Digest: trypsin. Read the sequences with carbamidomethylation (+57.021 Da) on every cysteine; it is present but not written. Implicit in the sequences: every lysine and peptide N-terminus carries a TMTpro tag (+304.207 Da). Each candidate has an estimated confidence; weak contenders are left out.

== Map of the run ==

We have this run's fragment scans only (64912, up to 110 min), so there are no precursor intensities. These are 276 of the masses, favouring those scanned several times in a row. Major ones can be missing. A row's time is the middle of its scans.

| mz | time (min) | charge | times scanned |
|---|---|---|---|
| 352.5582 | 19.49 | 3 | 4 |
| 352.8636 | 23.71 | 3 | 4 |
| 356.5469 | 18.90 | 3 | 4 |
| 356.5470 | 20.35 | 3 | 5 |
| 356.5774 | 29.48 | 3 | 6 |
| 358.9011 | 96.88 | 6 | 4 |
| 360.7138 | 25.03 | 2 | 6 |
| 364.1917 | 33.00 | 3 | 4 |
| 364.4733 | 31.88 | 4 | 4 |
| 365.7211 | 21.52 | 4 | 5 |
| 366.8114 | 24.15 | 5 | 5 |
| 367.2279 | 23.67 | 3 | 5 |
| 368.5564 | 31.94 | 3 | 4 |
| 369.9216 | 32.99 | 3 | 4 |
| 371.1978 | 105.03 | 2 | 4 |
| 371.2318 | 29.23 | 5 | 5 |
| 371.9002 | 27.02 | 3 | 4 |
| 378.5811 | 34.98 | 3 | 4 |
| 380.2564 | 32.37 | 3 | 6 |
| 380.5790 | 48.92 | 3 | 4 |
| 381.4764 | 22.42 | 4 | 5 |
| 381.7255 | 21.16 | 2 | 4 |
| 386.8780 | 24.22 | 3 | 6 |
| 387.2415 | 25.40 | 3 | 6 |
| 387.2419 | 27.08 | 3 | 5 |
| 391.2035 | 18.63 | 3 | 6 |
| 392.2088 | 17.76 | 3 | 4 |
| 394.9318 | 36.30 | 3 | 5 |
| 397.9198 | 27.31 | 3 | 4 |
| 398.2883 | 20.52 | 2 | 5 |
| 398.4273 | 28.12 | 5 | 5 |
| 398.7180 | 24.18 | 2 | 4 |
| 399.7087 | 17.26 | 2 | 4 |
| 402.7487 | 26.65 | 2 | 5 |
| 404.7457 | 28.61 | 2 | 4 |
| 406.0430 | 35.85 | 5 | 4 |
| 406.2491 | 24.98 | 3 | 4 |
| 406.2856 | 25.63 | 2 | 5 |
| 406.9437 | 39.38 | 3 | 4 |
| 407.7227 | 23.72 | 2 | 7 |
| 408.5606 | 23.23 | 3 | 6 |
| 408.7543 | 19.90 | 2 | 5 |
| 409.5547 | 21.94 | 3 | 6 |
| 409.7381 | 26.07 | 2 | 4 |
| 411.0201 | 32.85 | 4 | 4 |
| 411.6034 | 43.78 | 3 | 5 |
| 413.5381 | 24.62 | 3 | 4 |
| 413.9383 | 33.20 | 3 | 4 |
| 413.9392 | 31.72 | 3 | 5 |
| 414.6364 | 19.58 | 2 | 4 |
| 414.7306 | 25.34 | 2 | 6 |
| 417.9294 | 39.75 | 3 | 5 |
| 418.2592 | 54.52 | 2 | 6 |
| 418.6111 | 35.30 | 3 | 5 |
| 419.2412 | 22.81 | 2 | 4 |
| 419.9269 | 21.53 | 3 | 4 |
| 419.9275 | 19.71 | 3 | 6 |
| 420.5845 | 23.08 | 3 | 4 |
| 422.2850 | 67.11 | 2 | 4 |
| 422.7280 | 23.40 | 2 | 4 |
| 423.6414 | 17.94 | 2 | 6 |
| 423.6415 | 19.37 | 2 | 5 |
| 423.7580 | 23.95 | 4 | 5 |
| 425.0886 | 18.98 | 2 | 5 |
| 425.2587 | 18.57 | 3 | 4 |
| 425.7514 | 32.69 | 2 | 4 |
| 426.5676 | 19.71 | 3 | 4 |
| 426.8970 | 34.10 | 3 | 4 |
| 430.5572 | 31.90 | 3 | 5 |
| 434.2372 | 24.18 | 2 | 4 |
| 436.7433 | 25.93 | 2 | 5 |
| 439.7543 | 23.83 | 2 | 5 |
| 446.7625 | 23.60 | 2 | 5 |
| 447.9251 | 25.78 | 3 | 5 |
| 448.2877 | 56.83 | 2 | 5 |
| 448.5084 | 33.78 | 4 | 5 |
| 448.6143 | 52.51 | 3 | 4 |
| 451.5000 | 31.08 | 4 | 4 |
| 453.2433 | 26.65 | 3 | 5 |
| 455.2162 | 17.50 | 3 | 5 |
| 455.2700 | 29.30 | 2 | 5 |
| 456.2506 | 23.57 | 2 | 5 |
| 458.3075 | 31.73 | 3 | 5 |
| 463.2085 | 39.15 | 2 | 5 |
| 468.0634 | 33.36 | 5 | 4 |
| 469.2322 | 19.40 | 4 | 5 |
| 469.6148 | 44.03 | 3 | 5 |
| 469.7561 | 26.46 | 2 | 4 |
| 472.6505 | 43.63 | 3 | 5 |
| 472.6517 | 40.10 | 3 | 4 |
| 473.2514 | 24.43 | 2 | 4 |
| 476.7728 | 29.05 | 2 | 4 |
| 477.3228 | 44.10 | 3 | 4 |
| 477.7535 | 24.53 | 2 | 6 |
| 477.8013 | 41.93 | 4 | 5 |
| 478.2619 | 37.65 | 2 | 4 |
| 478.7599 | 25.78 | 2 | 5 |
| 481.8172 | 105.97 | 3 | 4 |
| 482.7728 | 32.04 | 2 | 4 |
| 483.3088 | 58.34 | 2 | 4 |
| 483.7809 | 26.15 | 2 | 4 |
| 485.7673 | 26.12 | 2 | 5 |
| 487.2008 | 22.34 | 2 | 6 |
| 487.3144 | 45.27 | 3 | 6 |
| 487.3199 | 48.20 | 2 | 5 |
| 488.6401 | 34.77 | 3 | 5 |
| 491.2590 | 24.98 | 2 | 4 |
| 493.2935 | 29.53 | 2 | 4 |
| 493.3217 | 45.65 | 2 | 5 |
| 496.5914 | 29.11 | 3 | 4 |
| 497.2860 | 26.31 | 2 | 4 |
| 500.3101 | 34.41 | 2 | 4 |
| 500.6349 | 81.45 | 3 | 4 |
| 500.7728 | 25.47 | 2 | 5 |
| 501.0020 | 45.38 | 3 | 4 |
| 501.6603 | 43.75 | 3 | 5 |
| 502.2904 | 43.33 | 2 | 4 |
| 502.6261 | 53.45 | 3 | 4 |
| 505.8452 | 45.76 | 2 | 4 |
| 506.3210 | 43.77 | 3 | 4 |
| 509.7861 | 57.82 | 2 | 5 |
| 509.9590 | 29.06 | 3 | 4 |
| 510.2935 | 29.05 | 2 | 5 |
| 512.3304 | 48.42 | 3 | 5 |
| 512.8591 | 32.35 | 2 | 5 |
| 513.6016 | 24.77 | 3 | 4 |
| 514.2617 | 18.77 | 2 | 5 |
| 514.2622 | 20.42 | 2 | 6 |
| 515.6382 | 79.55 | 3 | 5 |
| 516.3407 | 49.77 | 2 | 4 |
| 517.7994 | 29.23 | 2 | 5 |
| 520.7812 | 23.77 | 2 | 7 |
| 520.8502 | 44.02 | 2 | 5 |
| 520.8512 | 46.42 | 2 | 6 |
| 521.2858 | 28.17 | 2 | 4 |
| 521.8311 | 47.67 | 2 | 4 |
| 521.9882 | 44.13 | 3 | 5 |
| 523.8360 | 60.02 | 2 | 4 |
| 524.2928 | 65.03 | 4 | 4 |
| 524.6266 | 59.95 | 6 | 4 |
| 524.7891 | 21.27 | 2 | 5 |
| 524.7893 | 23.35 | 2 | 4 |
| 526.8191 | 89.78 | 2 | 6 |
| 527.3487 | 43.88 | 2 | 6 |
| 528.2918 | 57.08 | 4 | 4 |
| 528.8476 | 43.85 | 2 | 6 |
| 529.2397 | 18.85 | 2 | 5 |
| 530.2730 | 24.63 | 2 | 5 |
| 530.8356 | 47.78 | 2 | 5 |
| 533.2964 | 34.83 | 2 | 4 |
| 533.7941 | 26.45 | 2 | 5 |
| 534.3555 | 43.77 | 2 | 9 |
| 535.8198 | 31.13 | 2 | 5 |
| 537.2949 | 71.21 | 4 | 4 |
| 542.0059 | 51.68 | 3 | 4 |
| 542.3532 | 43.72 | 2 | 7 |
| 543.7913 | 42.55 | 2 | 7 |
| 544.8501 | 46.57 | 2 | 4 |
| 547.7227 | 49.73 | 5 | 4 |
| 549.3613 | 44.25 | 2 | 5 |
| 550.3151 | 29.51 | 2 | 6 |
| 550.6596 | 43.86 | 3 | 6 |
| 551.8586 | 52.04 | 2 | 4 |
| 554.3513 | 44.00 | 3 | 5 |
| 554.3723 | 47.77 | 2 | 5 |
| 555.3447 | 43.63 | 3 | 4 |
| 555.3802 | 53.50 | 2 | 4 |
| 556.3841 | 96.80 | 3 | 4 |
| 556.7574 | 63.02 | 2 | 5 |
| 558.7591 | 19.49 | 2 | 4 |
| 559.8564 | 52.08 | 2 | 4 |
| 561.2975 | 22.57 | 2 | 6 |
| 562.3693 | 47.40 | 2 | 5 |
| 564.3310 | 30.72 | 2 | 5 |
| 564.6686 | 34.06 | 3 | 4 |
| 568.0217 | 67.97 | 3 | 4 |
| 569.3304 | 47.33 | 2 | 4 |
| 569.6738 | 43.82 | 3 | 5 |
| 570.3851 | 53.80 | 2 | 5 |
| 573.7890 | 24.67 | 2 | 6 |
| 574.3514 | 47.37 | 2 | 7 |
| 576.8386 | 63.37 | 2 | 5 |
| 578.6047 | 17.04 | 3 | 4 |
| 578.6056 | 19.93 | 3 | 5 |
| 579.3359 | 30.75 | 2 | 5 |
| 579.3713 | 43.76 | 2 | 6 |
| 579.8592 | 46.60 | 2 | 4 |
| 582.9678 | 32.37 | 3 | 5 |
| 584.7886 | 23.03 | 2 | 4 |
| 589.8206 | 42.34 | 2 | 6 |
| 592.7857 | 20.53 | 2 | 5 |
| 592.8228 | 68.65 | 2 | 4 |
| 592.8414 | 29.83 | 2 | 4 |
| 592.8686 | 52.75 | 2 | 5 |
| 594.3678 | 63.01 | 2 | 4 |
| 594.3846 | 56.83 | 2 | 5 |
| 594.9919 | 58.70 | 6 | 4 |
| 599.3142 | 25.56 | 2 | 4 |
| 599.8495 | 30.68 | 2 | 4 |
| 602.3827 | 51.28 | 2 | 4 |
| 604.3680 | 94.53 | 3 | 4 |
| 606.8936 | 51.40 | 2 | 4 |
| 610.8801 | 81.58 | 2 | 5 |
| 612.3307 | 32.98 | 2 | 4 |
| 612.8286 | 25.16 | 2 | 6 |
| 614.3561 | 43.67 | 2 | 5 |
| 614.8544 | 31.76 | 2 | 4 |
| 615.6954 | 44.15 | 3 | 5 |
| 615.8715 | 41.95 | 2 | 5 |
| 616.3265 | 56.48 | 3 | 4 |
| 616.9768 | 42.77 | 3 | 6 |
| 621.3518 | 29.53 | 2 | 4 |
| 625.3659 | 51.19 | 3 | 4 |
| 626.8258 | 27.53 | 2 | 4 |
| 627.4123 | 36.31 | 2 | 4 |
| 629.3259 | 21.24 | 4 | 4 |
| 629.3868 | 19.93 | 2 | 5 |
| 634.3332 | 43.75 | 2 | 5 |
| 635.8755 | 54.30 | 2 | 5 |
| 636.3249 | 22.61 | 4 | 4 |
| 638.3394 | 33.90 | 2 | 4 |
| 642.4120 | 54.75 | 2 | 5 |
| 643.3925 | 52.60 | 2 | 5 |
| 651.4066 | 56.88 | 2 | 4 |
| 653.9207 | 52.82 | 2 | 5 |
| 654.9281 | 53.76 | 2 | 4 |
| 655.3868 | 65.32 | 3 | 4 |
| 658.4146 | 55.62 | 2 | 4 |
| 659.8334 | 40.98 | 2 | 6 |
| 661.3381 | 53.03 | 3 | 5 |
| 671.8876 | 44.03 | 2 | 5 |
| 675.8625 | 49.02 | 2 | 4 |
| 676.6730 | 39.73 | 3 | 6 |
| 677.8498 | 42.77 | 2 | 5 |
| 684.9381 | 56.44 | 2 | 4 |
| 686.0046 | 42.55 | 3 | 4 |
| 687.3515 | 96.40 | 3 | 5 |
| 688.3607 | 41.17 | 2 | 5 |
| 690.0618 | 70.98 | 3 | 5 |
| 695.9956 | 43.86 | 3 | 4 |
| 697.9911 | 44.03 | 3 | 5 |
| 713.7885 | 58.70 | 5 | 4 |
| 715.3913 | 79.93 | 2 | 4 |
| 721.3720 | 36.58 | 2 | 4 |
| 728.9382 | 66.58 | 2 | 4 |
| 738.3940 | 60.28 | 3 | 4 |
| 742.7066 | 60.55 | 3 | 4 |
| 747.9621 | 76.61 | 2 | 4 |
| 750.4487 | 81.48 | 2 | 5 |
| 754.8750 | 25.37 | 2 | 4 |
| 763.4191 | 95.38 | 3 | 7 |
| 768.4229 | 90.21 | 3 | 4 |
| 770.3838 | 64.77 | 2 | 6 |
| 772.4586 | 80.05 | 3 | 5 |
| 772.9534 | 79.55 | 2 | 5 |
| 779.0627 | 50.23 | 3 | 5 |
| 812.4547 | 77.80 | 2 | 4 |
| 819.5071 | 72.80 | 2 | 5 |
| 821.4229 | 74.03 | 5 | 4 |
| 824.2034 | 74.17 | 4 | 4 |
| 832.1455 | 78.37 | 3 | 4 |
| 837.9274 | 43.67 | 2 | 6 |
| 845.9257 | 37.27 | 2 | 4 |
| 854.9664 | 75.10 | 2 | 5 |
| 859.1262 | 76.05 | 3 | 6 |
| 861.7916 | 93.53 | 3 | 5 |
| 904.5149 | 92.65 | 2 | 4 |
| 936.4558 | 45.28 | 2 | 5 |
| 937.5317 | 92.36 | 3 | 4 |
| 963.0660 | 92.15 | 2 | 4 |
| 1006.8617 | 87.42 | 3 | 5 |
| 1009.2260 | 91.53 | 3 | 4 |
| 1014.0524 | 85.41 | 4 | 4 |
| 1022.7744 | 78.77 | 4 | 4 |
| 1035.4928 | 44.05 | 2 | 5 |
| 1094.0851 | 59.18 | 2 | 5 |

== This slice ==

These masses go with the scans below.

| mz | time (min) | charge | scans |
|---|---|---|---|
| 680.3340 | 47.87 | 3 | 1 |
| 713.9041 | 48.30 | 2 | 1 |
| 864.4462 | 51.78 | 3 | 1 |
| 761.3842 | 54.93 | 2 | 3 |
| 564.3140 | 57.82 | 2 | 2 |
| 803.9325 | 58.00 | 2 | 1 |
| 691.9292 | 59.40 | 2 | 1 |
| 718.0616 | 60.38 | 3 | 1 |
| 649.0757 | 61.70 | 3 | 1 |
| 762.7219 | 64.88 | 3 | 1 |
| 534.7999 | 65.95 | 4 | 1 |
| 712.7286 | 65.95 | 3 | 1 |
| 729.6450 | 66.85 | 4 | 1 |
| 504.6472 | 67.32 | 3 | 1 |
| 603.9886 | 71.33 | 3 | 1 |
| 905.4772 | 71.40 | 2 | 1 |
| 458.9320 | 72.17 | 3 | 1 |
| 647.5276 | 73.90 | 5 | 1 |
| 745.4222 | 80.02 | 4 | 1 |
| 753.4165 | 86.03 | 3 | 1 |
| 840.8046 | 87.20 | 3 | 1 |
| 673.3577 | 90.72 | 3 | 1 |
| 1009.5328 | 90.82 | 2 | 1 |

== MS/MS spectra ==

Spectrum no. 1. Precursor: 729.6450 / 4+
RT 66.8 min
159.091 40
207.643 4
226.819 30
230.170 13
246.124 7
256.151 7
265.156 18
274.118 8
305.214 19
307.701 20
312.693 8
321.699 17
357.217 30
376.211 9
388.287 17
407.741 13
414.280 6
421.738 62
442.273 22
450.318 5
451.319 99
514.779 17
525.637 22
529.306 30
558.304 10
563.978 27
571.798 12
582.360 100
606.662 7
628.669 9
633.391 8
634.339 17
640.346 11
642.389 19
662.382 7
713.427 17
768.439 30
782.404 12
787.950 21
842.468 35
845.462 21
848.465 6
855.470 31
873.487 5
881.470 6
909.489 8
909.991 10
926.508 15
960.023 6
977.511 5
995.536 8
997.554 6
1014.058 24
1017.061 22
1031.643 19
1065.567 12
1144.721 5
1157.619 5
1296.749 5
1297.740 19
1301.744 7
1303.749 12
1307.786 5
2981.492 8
Candidate peptides:
#1 HSIAEWNKDQTAASWMK [99%]
Labelled peaks: 159.09 imm W, 246.12 int(SW-CO), 256.15 b2-H2O++, 265.16 b2++, 274.12 int(SW), 305.21 tag ion, 312.69 b3-H2O++, 321.70 b3++, 357.22 b4++, 376.21 y3-NH3++, 414.28 a1, 421.74 b5++, 442.27 b1, 451.32 y1, 514.78 b6++, 525.64 b8+++, 529.31 b2, 563.98 b9+++, 571.80 b7++, 582.36 y2, 606.66 b10+++, 640.35 b11+++, 642.39 b3, 662.38 int(NKD), 713.43 b4, 768.44 y3, 787.95 b8++, 842.47 b5, 845.46 b9++, 855.47 y4, 909.49 b10++, 909.99 b10++ isotope, 926.51 y5, 960.02 b11++, 995.54 b12++, 997.55 y6, 1065.57 b14-H2O++

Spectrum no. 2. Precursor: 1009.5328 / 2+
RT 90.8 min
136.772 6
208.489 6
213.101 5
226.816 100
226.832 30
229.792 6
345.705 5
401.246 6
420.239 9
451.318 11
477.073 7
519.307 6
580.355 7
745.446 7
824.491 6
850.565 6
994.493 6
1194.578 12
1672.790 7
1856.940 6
Candidate peptides:
#1 DVTGWMAELMEK [99%]
Labelled peaks: 420.24 b1, 451.32 y1, 519.31 b2, 580.36 y2, 824.49 y4, 994.49 b6, 1194.58 b8

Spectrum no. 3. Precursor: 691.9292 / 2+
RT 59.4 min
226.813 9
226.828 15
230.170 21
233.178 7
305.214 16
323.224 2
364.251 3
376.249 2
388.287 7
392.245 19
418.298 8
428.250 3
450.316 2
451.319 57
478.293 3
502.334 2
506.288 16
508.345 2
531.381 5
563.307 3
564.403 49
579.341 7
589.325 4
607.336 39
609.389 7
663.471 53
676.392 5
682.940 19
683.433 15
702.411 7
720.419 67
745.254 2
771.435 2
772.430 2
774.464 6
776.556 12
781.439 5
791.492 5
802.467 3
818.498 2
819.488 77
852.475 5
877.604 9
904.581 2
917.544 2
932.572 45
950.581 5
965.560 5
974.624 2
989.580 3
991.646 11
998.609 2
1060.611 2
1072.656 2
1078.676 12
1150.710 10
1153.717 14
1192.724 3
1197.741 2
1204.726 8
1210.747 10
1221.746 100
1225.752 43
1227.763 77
Candidate peptides:
#1 LLAGDTGK [90%]
Labelled peaks: 305.21 tag ion, 418.30 b1, 451.32 y1, 508.35 y2, 531.38 b2, 609.39 y3, 774.46 b5, 781.44 y5, 852.48 y6, 965.56 y7
Likely interfering peptide: SNTIVLK, charge 2, m/z 691.95; its peaks: 506.29 b2, 564.40 y2, 607.34 b3, 663.47 y3, 720.42 b4, 776.56 y4, 819.49 b5, 877.60 y5, 932.57 b6, 991.65 y6

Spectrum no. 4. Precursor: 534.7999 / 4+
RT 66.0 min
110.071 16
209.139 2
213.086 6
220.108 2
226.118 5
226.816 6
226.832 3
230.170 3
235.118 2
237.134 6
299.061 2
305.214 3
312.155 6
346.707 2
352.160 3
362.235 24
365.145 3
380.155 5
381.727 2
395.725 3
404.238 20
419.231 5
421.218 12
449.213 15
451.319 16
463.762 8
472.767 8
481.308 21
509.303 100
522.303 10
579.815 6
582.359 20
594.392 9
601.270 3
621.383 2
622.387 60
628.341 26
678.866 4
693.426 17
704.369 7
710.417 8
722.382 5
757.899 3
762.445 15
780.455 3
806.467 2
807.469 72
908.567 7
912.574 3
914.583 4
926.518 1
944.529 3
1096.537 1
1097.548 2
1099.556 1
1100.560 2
Candidate peptides:
#1 GFLASTPDVHPQMK [99%]
Labelled peaks: 110.07 imm H, 209.14 int(VH-CO), 213.09 int(PD), 226.12 int(PQ), 235.12 int(HP), 237.13 int(VH), 305.21 tag ion, 312.16 int(PDV), 352.16 int(DVH), 362.24 b1, 395.73 y4-NH3++, 404.24 y4++, 419.23 y8+++, 449.21 int(PDVH), 451.32 y1, 472.77 y5++, 481.31 a2, 509.30 b2, 522.30 y6++, 579.82 y7++, 582.36 y2, 594.39 a3, 622.39 b3, 628.34 y8++, 678.87 y9++, 693.43 b4, 710.42 y3, 722.38 y10++, 757.90 y11++, 762.45 b5-H2O, 780.46 b5, 807.47 y4, 944.53 y5

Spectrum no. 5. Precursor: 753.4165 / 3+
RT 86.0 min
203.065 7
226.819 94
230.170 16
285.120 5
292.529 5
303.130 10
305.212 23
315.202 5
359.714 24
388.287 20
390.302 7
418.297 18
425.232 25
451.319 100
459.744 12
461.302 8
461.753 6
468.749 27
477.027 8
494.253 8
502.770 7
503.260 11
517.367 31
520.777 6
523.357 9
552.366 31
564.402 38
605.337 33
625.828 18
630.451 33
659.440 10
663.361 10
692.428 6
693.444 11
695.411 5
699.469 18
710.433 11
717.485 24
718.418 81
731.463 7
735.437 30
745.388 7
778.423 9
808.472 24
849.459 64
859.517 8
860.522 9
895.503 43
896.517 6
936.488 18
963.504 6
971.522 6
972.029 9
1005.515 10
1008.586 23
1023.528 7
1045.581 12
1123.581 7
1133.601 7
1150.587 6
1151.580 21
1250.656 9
Candidate peptides:
#1 WNLMSSQVISDELK [99%]
Labelled peaks: 203.07 int(SD), 285.12 int(SSQ-H2O), 303.13 int(SSQ), 305.21 tag ion, 451.32 y1, 564.40 y2, 605.34 b2, 693.44 y3, 718.42 b3, 808.47 y4, 849.46 b4, 895.50 y5, 936.49 b5, 1005.52 b6-H2O, 1008.59 y6, 1023.53 b6, 1123.58 a7, 1151.58 b7, 1250.66 b8

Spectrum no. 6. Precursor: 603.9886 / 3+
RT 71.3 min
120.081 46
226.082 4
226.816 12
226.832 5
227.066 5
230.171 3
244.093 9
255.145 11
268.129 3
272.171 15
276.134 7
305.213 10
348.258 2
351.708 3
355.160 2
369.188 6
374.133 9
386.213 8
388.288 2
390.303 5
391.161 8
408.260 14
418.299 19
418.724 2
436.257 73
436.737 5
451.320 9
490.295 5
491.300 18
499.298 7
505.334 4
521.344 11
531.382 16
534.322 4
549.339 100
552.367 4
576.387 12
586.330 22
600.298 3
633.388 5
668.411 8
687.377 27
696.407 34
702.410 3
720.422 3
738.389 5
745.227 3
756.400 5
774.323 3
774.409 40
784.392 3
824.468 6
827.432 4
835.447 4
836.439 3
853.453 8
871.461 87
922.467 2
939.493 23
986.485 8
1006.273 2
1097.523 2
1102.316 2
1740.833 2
Candidate peptides:
#1 MIFQDPSTSLNPR [99%]
Labelled peaks: 120.08 imm F, 244.09 int(QD), 255.15 y2-NH3, 272.17 y2, 276.13 int(FQ), 305.21 tag ion, 369.19 y3-NH3, 386.21 y3, 391.16 int(FQD), 408.26 a1, 436.26 b1, 499.30 y4, 521.34 a2, 549.34 b2, 586.33 y5, 600.30 int(PSTSLN), 668.41 a3, 687.38 y6, 696.41 b3, 756.40 y7-H2O, 774.41 y7, 824.47 b4, 853.45 y8-H2O, 871.46 y8, 922.47 b5-NH3, 939.49 b5, 986.49 y9, 1097.52 y10-NH3

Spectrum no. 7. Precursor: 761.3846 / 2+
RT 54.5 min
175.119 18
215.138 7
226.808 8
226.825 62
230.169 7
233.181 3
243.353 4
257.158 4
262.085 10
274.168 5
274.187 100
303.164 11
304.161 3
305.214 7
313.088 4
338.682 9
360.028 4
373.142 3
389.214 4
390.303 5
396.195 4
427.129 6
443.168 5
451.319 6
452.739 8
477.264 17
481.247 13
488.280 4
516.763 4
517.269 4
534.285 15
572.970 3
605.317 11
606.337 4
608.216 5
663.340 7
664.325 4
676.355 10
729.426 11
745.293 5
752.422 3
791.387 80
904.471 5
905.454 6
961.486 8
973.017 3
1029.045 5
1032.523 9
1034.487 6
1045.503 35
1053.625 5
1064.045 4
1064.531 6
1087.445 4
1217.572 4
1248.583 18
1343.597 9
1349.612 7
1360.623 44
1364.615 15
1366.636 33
Candidate peptides:
#1 GDWQNEVN(deam)VR [99%]
Labelled peaks: 175.12 y1, 257.16 y2-NH3, 274.19 y2, 305.21 tag ion, 389.21 y3, 477.26 b2, 488.28 y4, 663.34 b3, 791.39 b4, 905.45 b5, 1034.49 b6, 1045.50 y8, 1248.58 b8

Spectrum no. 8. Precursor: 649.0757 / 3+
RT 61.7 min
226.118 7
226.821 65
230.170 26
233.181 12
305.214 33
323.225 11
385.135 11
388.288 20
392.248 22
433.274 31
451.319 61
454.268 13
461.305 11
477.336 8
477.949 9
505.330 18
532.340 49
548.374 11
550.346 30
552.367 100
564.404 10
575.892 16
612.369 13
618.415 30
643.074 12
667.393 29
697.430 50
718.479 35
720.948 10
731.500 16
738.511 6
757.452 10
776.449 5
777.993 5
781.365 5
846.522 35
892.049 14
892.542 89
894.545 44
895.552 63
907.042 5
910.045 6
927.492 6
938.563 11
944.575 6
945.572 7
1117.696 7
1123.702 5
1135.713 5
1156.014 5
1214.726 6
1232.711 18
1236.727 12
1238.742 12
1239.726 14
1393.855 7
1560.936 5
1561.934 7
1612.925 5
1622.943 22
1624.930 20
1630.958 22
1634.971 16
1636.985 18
Candidate peptides:
#1 SILIDKN(deam)TK [99%]
Labelled peaks: 305.21 tag ion, 392.25 b1, 451.32 y1, 477.34 a2, 505.33 b2, 550.35 y4++, 552.37 y2, 618.42 b3, 643.07 precursor-H2O+++, 667.39 y3, 697.43 b7++, 720.95 y7++, 731.50 b4, 776.45 int(IDKN(deam)), 846.52 b5, 1214.73 y5, 1393.86 b7

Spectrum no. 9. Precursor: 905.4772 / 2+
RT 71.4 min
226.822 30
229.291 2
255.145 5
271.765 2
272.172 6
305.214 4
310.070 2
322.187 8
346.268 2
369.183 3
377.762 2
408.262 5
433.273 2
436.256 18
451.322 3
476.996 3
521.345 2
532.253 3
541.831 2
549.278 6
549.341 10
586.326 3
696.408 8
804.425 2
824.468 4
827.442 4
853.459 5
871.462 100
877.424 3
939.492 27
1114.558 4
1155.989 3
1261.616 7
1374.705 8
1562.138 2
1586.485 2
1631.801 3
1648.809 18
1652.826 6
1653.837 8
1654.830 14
The same neutral mass as scan 6, at another charge and at about the same time. Recurring here: that scan's b1, b2, b3, b4, b5, y2, y5 and y8.
Candidate peptides:
#1 MIFQDPSTSLNPR [99%]
Labelled peaks: 255.15 y2-NH3, 272.17 y2, 305.21 tag ion, 369.18 y3-NH3, 408.26 a1, 436.26 b1, 521.35 a2, 549.34 b2, 586.33 y5, 696.41 b3, 824.47 b4, 853.46 y8-H2O, 871.46 y8, 939.49 b5, 1114.56 y10, 1261.62 y11, 1374.71 y12

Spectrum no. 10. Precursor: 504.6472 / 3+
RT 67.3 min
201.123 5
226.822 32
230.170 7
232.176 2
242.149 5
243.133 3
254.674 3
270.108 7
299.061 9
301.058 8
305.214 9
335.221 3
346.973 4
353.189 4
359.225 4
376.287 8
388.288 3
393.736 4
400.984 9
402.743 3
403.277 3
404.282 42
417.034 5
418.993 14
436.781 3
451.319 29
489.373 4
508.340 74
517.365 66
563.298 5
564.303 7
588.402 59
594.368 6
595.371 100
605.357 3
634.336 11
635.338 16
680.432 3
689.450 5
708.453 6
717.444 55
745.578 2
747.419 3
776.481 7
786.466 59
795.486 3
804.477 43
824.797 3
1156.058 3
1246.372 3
Candidate peptides:
#1 VLAESLSGK [99%]
Labelled peaks: 201.12 int(SL), 254.67 y2++, 305.21 tag ion, 376.29 a1, 404.28 b1, 451.32 y1, 489.37 a2, 508.34 y2, 517.37 b2, 588.40 b3, 595.37 y3, 689.45 a4, 708.45 y4, 717.44 b4, 776.48 a5, 786.47 b5-H2O, 795.49 y5, 804.48 b5

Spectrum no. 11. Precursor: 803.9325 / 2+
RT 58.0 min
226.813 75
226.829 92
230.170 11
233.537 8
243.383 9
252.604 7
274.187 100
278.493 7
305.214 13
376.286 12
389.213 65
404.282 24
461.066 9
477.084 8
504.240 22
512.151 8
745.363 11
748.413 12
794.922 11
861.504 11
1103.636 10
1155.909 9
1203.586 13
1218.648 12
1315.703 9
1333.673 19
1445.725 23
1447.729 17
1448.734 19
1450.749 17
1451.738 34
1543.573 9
Candidate peptides:
#1 VGGTELIEN(deam)DVR [99%]
Labelled peaks: 274.19 y2, 305.21 tag ion, 376.29 a1, 389.21 y3, 404.28 b1, 504.24 y4, 748.41 b5, 794.92 precursor-H2O++, 861.50 b6, 1103.64 b8, 1203.59 y11, 1218.65 b9, 1333.67 b10

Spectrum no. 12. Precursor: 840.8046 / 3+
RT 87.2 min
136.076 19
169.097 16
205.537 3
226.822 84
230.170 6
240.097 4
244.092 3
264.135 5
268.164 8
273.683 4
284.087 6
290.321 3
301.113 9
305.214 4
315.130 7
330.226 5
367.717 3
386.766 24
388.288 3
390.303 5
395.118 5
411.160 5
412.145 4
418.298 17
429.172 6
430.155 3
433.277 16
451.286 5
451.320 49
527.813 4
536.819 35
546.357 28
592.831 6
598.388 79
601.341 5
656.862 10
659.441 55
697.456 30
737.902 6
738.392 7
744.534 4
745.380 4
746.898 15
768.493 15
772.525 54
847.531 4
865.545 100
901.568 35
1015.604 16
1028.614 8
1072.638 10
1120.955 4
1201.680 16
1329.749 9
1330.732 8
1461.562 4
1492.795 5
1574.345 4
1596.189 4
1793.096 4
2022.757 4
Candidate peptides:
#1 IQLLENGEQYYPAVFK [99%]
Labelled peaks: 136.08 imm Y, 169.10 int(PA), 244.09 int(EN), 268.16 int(PAV), 301.11 int(ENG), 305.21 tag ion, 315.13 int(GEQ), 390.30 a1, 418.30 b1, 429.17 int(NGEQ), 430.16 int(ENGE), 433.28 y5++, 451.32 y1, 546.36 b2, 598.39 y2, 659.44 b3, 697.46 y3, 744.53 a4, 768.49 y4, 772.53 b4, 865.55 y5, 901.57 b5, 1015.60 b6, 1028.61 y6, 1072.64 b7, 1201.68 b8, 1492.80 b10

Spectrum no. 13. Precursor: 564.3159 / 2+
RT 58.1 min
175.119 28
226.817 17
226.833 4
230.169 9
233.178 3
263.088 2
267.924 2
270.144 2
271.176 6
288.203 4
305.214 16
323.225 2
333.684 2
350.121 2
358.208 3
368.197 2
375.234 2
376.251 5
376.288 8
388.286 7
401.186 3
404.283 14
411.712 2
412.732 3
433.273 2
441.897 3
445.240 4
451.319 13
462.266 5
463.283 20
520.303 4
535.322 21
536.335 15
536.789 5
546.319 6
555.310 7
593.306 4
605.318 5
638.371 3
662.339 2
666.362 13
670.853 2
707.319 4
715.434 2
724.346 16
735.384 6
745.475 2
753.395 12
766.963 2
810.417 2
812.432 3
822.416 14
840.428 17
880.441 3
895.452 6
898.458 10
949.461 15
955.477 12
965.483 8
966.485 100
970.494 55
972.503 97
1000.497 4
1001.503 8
Candidate peptides:
#1 VMMSSLR [99%]
Labelled peaks: 175.12 y1, 271.18 y2-NH3, 288.20 y2, 305.21 tag ion, 350.12 int(MMS), 358.21 y3-NH3, 375.23 y3, 376.29 a1, 404.28 b1, 445.24 y4-NH3, 462.27 y4, 535.32 b2, 555.31 precursor-H2O++, 593.31 y5, 638.37 a3, 666.36 b3, 707.32 y6-NH3, 724.35 y6, 735.38 b4-H2O, 753.40 b4, 812.43 a5, 822.42 b5-H2O, 840.43 b5

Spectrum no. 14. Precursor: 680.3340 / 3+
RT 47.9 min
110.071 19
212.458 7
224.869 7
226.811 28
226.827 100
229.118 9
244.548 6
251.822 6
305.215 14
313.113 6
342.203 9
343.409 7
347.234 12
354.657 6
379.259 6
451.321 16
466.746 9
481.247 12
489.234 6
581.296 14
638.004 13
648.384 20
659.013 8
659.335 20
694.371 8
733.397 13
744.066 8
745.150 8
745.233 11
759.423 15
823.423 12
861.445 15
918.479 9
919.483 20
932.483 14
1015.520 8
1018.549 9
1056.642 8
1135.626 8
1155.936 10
Candidate peptides:
#1 EM(ox)LEHM(ox)ASTLAQGER [90%]
Labelled peaks: 110.07 imm H, 305.22 tag ion, 466.75 y9++, 581.30 b2, 759.42 b4-CH4SO, 823.42 b4, 861.45 y8, 932.48 y9, 1015.52 y10-CH4SO

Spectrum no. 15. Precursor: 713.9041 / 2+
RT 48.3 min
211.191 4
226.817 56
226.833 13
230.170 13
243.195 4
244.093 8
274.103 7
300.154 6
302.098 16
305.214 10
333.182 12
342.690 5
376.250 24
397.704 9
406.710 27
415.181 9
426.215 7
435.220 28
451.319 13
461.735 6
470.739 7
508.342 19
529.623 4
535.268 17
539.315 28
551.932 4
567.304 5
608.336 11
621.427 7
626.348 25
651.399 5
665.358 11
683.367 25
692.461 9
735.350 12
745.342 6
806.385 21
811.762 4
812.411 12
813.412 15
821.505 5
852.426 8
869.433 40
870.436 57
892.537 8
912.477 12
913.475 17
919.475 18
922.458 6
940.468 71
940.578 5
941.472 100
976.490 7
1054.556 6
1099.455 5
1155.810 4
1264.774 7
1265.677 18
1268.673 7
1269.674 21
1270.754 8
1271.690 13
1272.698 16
Candidate peptides:
#1 DDAEALGK [90%]
Labelled peaks: 305.21 tag ion, 451.32 y1, 508.34 y2, 535.27 b2, 621.43 y3, 692.46 y4, 735.35 b4, 806.39 b5, 821.51 y5, 892.54 y6, 919.48 b6, 976.49 b7

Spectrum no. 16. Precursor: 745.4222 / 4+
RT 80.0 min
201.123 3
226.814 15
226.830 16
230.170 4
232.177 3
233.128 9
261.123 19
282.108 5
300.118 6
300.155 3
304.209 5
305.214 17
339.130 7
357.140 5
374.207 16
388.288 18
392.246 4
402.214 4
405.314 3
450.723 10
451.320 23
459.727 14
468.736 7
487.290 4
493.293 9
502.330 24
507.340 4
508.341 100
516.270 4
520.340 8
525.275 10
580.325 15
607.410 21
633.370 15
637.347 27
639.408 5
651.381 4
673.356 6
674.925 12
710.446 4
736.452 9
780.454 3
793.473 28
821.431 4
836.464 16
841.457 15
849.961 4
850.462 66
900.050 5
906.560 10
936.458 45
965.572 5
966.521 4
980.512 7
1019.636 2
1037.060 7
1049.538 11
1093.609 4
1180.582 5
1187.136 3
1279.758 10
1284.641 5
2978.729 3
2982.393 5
Candidate peptides:
#1 STSGPSDLMSKPYILGEVGK [99%]
Labelled peaks: 233.13 int(PY-CO), 261.12 int(PY), 282.11 int(PSD-H2O), 300.12 int(PSD), 300.16 int(LGE), 304.21 y3++, 305.21 tag ion, 357.14 int(GPSD), 374.21 int(PYI), 392.25 b1, 451.32 y1, 487.29 int(PYIL), 493.29 b2, 502.33 int(SK-H2O), 508.34 y2, 520.34 int(SK), 580.33 b3, 607.41 y3, 633.37 int(MSK-H2O), 637.35 b4, 651.38 int(MSK), 673.36 int(PYILGE), 736.45 y4, 780.45 int(SKPY), 793.47 y5, 821.43 b6, 841.46 b11-H2O++, 850.46 b11++, 900.05 y11++, 906.56 y6, 936.46 b7, 965.57 y12++, 980.51 b13++, 1019.64 y7, 1037.06 b14++, 1049.54 b8, 1093.61 b15++, 1180.58 b9, 1279.76 y9

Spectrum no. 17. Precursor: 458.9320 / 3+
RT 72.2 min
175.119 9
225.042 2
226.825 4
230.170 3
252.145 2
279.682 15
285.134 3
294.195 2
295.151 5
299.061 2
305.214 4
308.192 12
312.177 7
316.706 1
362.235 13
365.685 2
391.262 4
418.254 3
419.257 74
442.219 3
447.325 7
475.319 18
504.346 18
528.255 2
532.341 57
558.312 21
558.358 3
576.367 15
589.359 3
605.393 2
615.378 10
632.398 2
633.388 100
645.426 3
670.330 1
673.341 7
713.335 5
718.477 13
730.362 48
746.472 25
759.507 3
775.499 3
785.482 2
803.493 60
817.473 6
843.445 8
Candidate peptides:
#1 NILGDVFHR [99%]
Labelled peaks: 175.12 y1, 285.13 int(FH), 295.15 y2-NH3, 305.21 tag ion, 312.18 y2, 365.69 y6++, 391.26 a1, 419.26 b1, 442.22 y3-NH3, 504.35 a2, 532.34 b2, 558.31 y4, 645.43 b3, 673.34 y5, 713.34 y6-NH3, 730.36 y6, 817.47 b5, 843.45 y7

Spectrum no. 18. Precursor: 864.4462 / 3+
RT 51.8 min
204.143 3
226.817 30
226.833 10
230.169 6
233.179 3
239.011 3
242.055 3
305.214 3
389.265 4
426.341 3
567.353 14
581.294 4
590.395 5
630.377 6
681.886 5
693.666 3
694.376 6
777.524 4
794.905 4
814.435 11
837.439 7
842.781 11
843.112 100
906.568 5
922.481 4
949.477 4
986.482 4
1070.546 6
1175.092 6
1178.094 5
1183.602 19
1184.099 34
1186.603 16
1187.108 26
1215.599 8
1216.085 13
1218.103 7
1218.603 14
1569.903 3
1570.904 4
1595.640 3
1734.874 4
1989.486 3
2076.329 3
Candidate peptides:
#1 M(ox)EIYENENDQVEAVKR [98%]
Labelled peaks: 305.21 tag ion, 389.27 y4++, 567.35 y7++, 581.29 b2, 590.40 y2-NH3, 630.38 b3-CH4SO, 681.89 y9++, 694.38 b3, 777.52 y4, 794.91 y11-NH3++, 843.11 precursor-CH4SO+++, 906.57 y5, 922.48 b5-CH4SO, 949.48 y13++, 986.48 b5, 1070.55 y15++, 1734.87 y12

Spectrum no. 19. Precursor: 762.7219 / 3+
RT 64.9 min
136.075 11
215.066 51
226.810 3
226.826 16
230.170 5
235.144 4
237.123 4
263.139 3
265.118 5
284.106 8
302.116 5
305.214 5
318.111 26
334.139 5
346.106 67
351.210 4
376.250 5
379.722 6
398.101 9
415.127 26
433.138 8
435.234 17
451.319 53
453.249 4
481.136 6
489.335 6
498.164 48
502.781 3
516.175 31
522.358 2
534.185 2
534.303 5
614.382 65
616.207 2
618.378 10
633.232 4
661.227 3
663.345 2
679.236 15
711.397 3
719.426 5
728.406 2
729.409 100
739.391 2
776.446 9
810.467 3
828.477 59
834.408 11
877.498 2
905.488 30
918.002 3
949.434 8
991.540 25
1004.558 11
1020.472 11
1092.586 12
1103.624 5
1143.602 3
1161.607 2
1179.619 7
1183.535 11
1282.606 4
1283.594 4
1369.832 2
Candidate peptides:
#1 AIETGEVVYADGNEVPYR [99%]
Labelled peaks: 136.08 imm Y, 305.21 tag ion, 376.25 b1, 435.23 y3, 489.34 b2, 534.30 y4, 618.38 b3, 663.35 y5, 719.43 b4, 776.45 b5, 834.41 y7, 877.50 a6, 905.49 b6, 949.43 y8, 1004.56 b7, 1020.47 y9, 1103.62 b8, 1183.54 y10, 1282.61 y11

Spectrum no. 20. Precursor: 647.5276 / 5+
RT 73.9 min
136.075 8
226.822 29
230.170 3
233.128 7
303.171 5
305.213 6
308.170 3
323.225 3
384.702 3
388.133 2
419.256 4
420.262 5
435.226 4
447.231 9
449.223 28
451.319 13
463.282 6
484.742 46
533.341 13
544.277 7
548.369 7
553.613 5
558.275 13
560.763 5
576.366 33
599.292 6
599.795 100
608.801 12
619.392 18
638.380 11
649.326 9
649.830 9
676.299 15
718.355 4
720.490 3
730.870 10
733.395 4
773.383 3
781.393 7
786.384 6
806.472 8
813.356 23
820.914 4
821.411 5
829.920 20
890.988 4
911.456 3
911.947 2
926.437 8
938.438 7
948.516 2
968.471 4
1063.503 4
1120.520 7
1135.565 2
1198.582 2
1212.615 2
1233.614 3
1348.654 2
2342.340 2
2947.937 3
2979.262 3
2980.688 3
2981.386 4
Candidate peptides:
#1 YHYEAFTVPYPTLNLGHIHGGDASNR [99%]
Labelled peaks: 136.08 imm Y, 303.17 b2++, 305.21 tag ion, 308.17 int(LGH), 384.70 b3++, 447.23 y4, 449.22 b4++, 484.74 b5++, 553.61 y16+++, 558.28 b6++, 560.76 y11++, 599.80 b7-H2O++, 608.80 b7++, 649.33 b8-H2O++, 649.83 b8-H2O++ isotope, 676.30 y7, 730.87 y14++, 781.39 y15++, 813.36 y8, 820.91 y16-H2O++, 821.41 y16-NH3++, 829.92 y16++, 911.46 y17++, 926.44 y9, 968.47 b5, 1063.50 y10, 1120.52 y11, 1198.58 b7-H2O, 1233.61 y12

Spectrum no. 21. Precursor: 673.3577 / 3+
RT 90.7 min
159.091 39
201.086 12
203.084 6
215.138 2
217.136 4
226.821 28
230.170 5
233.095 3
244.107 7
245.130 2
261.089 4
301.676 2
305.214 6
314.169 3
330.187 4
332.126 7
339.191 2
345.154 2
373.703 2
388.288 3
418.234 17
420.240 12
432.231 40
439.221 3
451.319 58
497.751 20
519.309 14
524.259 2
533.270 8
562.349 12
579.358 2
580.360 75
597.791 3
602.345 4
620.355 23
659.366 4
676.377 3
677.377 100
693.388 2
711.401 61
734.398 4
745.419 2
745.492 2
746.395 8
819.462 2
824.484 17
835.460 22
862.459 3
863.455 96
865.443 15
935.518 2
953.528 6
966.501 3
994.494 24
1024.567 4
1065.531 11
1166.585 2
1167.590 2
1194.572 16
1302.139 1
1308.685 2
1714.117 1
Same neutral mass as scan 2, in a different charge state and at about the same time. Recurring here: scan 2's b1, b2, b6, b8, y1, y2 and y4.
Candidate peptides:
#1 DVTGWMAELMEK [99%]
Labelled peaks: 159.09 imm W, 201.09 int(AE), 203.08 int(MA), 217.14 int(LM-CO), 233.10 int(ME-CO), 244.11 int(GW), 245.13 int(LM), 261.09 int(ME), 305.21 tag ion, 314.17 int(AEL), 332.13 int(MAE), 345.15 int(TGW), 420.24 b1, 451.32 y1, 519.31 b2, 562.35 y2-H2O, 580.36 y2, 602.35 b3-H2O, 620.36 b3, 659.37 b4-H2O, 677.38 b4, 693.39 y3-H2O, 711.40 y3, 824.48 y4, 835.46 a5, 863.46 b5, 935.52 y5-H2O, 953.53 y5, 966.50 a6, 994.49 b6, 1024.57 y6, 1065.53 b7, 1166.59 a8, 1167.59 a8 isotope, 1194.57 b8

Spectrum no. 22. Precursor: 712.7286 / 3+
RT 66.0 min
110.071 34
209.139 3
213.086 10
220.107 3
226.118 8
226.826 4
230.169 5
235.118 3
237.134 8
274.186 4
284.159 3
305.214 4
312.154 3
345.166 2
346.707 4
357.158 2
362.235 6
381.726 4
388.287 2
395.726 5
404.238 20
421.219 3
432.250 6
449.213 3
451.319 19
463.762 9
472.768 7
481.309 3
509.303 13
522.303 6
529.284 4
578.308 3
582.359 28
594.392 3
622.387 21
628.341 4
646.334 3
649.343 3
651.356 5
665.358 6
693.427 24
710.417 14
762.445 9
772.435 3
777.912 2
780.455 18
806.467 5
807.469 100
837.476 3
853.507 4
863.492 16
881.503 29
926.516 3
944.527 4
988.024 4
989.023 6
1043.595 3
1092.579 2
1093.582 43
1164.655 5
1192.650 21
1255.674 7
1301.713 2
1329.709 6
The same neutral mass as scan 4, at another charge and at about the same time. Shared peaks include scan 4's y2, y3, y4, y4++, y5, y5++, y6++ and y8++.
Candidate peptides:
#1 GFLASTPDVHPQMK [99%]
Labelled peaks: 110.07 imm H, 209.14 int(VH-CO), 213.09 int(PD), 226.12 int(PQ), 235.12 int(HP), 237.13 int(VH), 305.21 tag ion, 312.15 int(PDV), 357.16 int(PQM), 362.24 b1, 395.73 y4-NH3++, 404.24 y4++, 449.21 int(PDVH), 451.32 y1, 472.77 y5++, 481.31 a2, 509.30 b2, 522.30 y6++, 582.36 y2, 594.39 a3, 622.39 b3, 628.34 y8++, 665.36 b10++, 693.43 b4, 710.42 y3, 762.45 b5-H2O, 777.91 b12++, 780.46 b5, 807.47 y4, 853.51 a6, 863.49 b6-H2O, 881.50 b6, 944.53 y5, 1043.60 y6, 1093.58 b8, 1164.66 a9, 1192.65 b9, 1255.67 y8, 1301.71 a10, 1329.71 b10

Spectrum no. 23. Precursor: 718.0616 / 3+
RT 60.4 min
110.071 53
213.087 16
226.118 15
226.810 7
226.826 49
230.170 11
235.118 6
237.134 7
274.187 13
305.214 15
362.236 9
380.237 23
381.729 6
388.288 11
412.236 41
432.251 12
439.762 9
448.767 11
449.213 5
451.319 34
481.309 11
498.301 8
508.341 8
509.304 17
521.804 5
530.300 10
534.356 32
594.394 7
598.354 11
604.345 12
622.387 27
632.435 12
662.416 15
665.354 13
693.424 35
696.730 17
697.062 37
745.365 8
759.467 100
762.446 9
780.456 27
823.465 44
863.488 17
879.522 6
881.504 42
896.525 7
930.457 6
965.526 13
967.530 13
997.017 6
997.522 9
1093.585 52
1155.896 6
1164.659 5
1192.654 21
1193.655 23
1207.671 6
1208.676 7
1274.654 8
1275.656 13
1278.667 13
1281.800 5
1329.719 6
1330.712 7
Relative to scan 4, the neutral mass is about 15.99 Da heavier. Recurring here: scan 4's b1, b2, b3, b4, b5 and y1. Moved by the same mass, divided by the ion's charge: scan 4's y2 to 598.35, y4 to 823.47, y4++ to 412.24, y6++ to 530.30.
Candidate peptides:
#1 GFLASTPDVHPQM(ox)K [99%]
Labelled peaks: 110.07 imm H, 213.09 int(PD), 226.12 int(PQ), 235.12 int(HP), 237.13 int(VH), 305.21 tag ion, 362.24 b1, 380.24 y4-CH4SO++, 412.24 y4++, 449.21 int(PDVH), 451.32 y1, 481.31 a2, 498.30 y6-CH4SO++, 509.30 b2, 530.30 y6++, 534.36 y2-CH4SO, 594.39 a3, 598.35 y2, 622.39 b3, 662.42 y3-CH4SO, 665.35 b10++, 693.42 b4, 696.73 precursor-CH4SO+++, 697.06 precursor-CH4SO+++ isotope, 759.47 y4-CH4SO, 762.45 b5-H2O, 780.46 b5, 823.47 y4, 863.49 b6-H2O, 881.50 b6, 896.53 y5-CH4SO, 1093.59 b8, 1164.66 a9, 1192.65 b9, 1193.66 b9 isotope, 1207.67 y8-CH4SO, 1208.68 y8-CH4SO isotope, 1329.72 b10, 1330.71 b10 isotope

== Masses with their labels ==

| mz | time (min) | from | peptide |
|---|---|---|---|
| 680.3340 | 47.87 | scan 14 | EM(ox)LEHM(ox)ASTLAQGER |
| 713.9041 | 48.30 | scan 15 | DDAEALGK |
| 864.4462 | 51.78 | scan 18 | M(ox)EIYENENDQVEAVKR |
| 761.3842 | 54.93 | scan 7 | GDWQNEVN(deam)VR |
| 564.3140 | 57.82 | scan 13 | VMMSSLR |
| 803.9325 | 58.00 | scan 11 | VGGTELIEN(deam)DVR |
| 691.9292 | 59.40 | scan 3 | LLAGDTGK |
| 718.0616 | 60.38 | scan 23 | GFLASTPDVHPQM(ox)K |
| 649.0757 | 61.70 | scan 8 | SILIDKN(deam)TK |
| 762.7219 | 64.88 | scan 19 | AIETGEVVYADGNEVPYR |
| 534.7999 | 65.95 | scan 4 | GFLASTPDVHPQMK |
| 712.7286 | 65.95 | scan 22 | GFLASTPDVHPQMK |
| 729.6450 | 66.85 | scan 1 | HSIAEWNKDQTAASWMK |
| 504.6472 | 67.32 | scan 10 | VLAESLSGK |
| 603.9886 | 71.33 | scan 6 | MIFQDPSTSLNPR |
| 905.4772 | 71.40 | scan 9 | MIFQDPSTSLNPR |
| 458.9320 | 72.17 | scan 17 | NILGDVFHR |
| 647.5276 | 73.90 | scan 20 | YHYEAFTVPYPTLNLGHIHGGDASNR |
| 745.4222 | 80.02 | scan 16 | STSGPSDLMSKPYILGEVGK |
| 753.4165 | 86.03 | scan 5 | WNLMSSQVISDELK |
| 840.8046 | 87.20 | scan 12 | IQLLENGEQYYPAVFK |
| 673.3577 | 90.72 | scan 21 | DVTGWMAELMEK |
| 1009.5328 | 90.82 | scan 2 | DVTGWMAELMEK |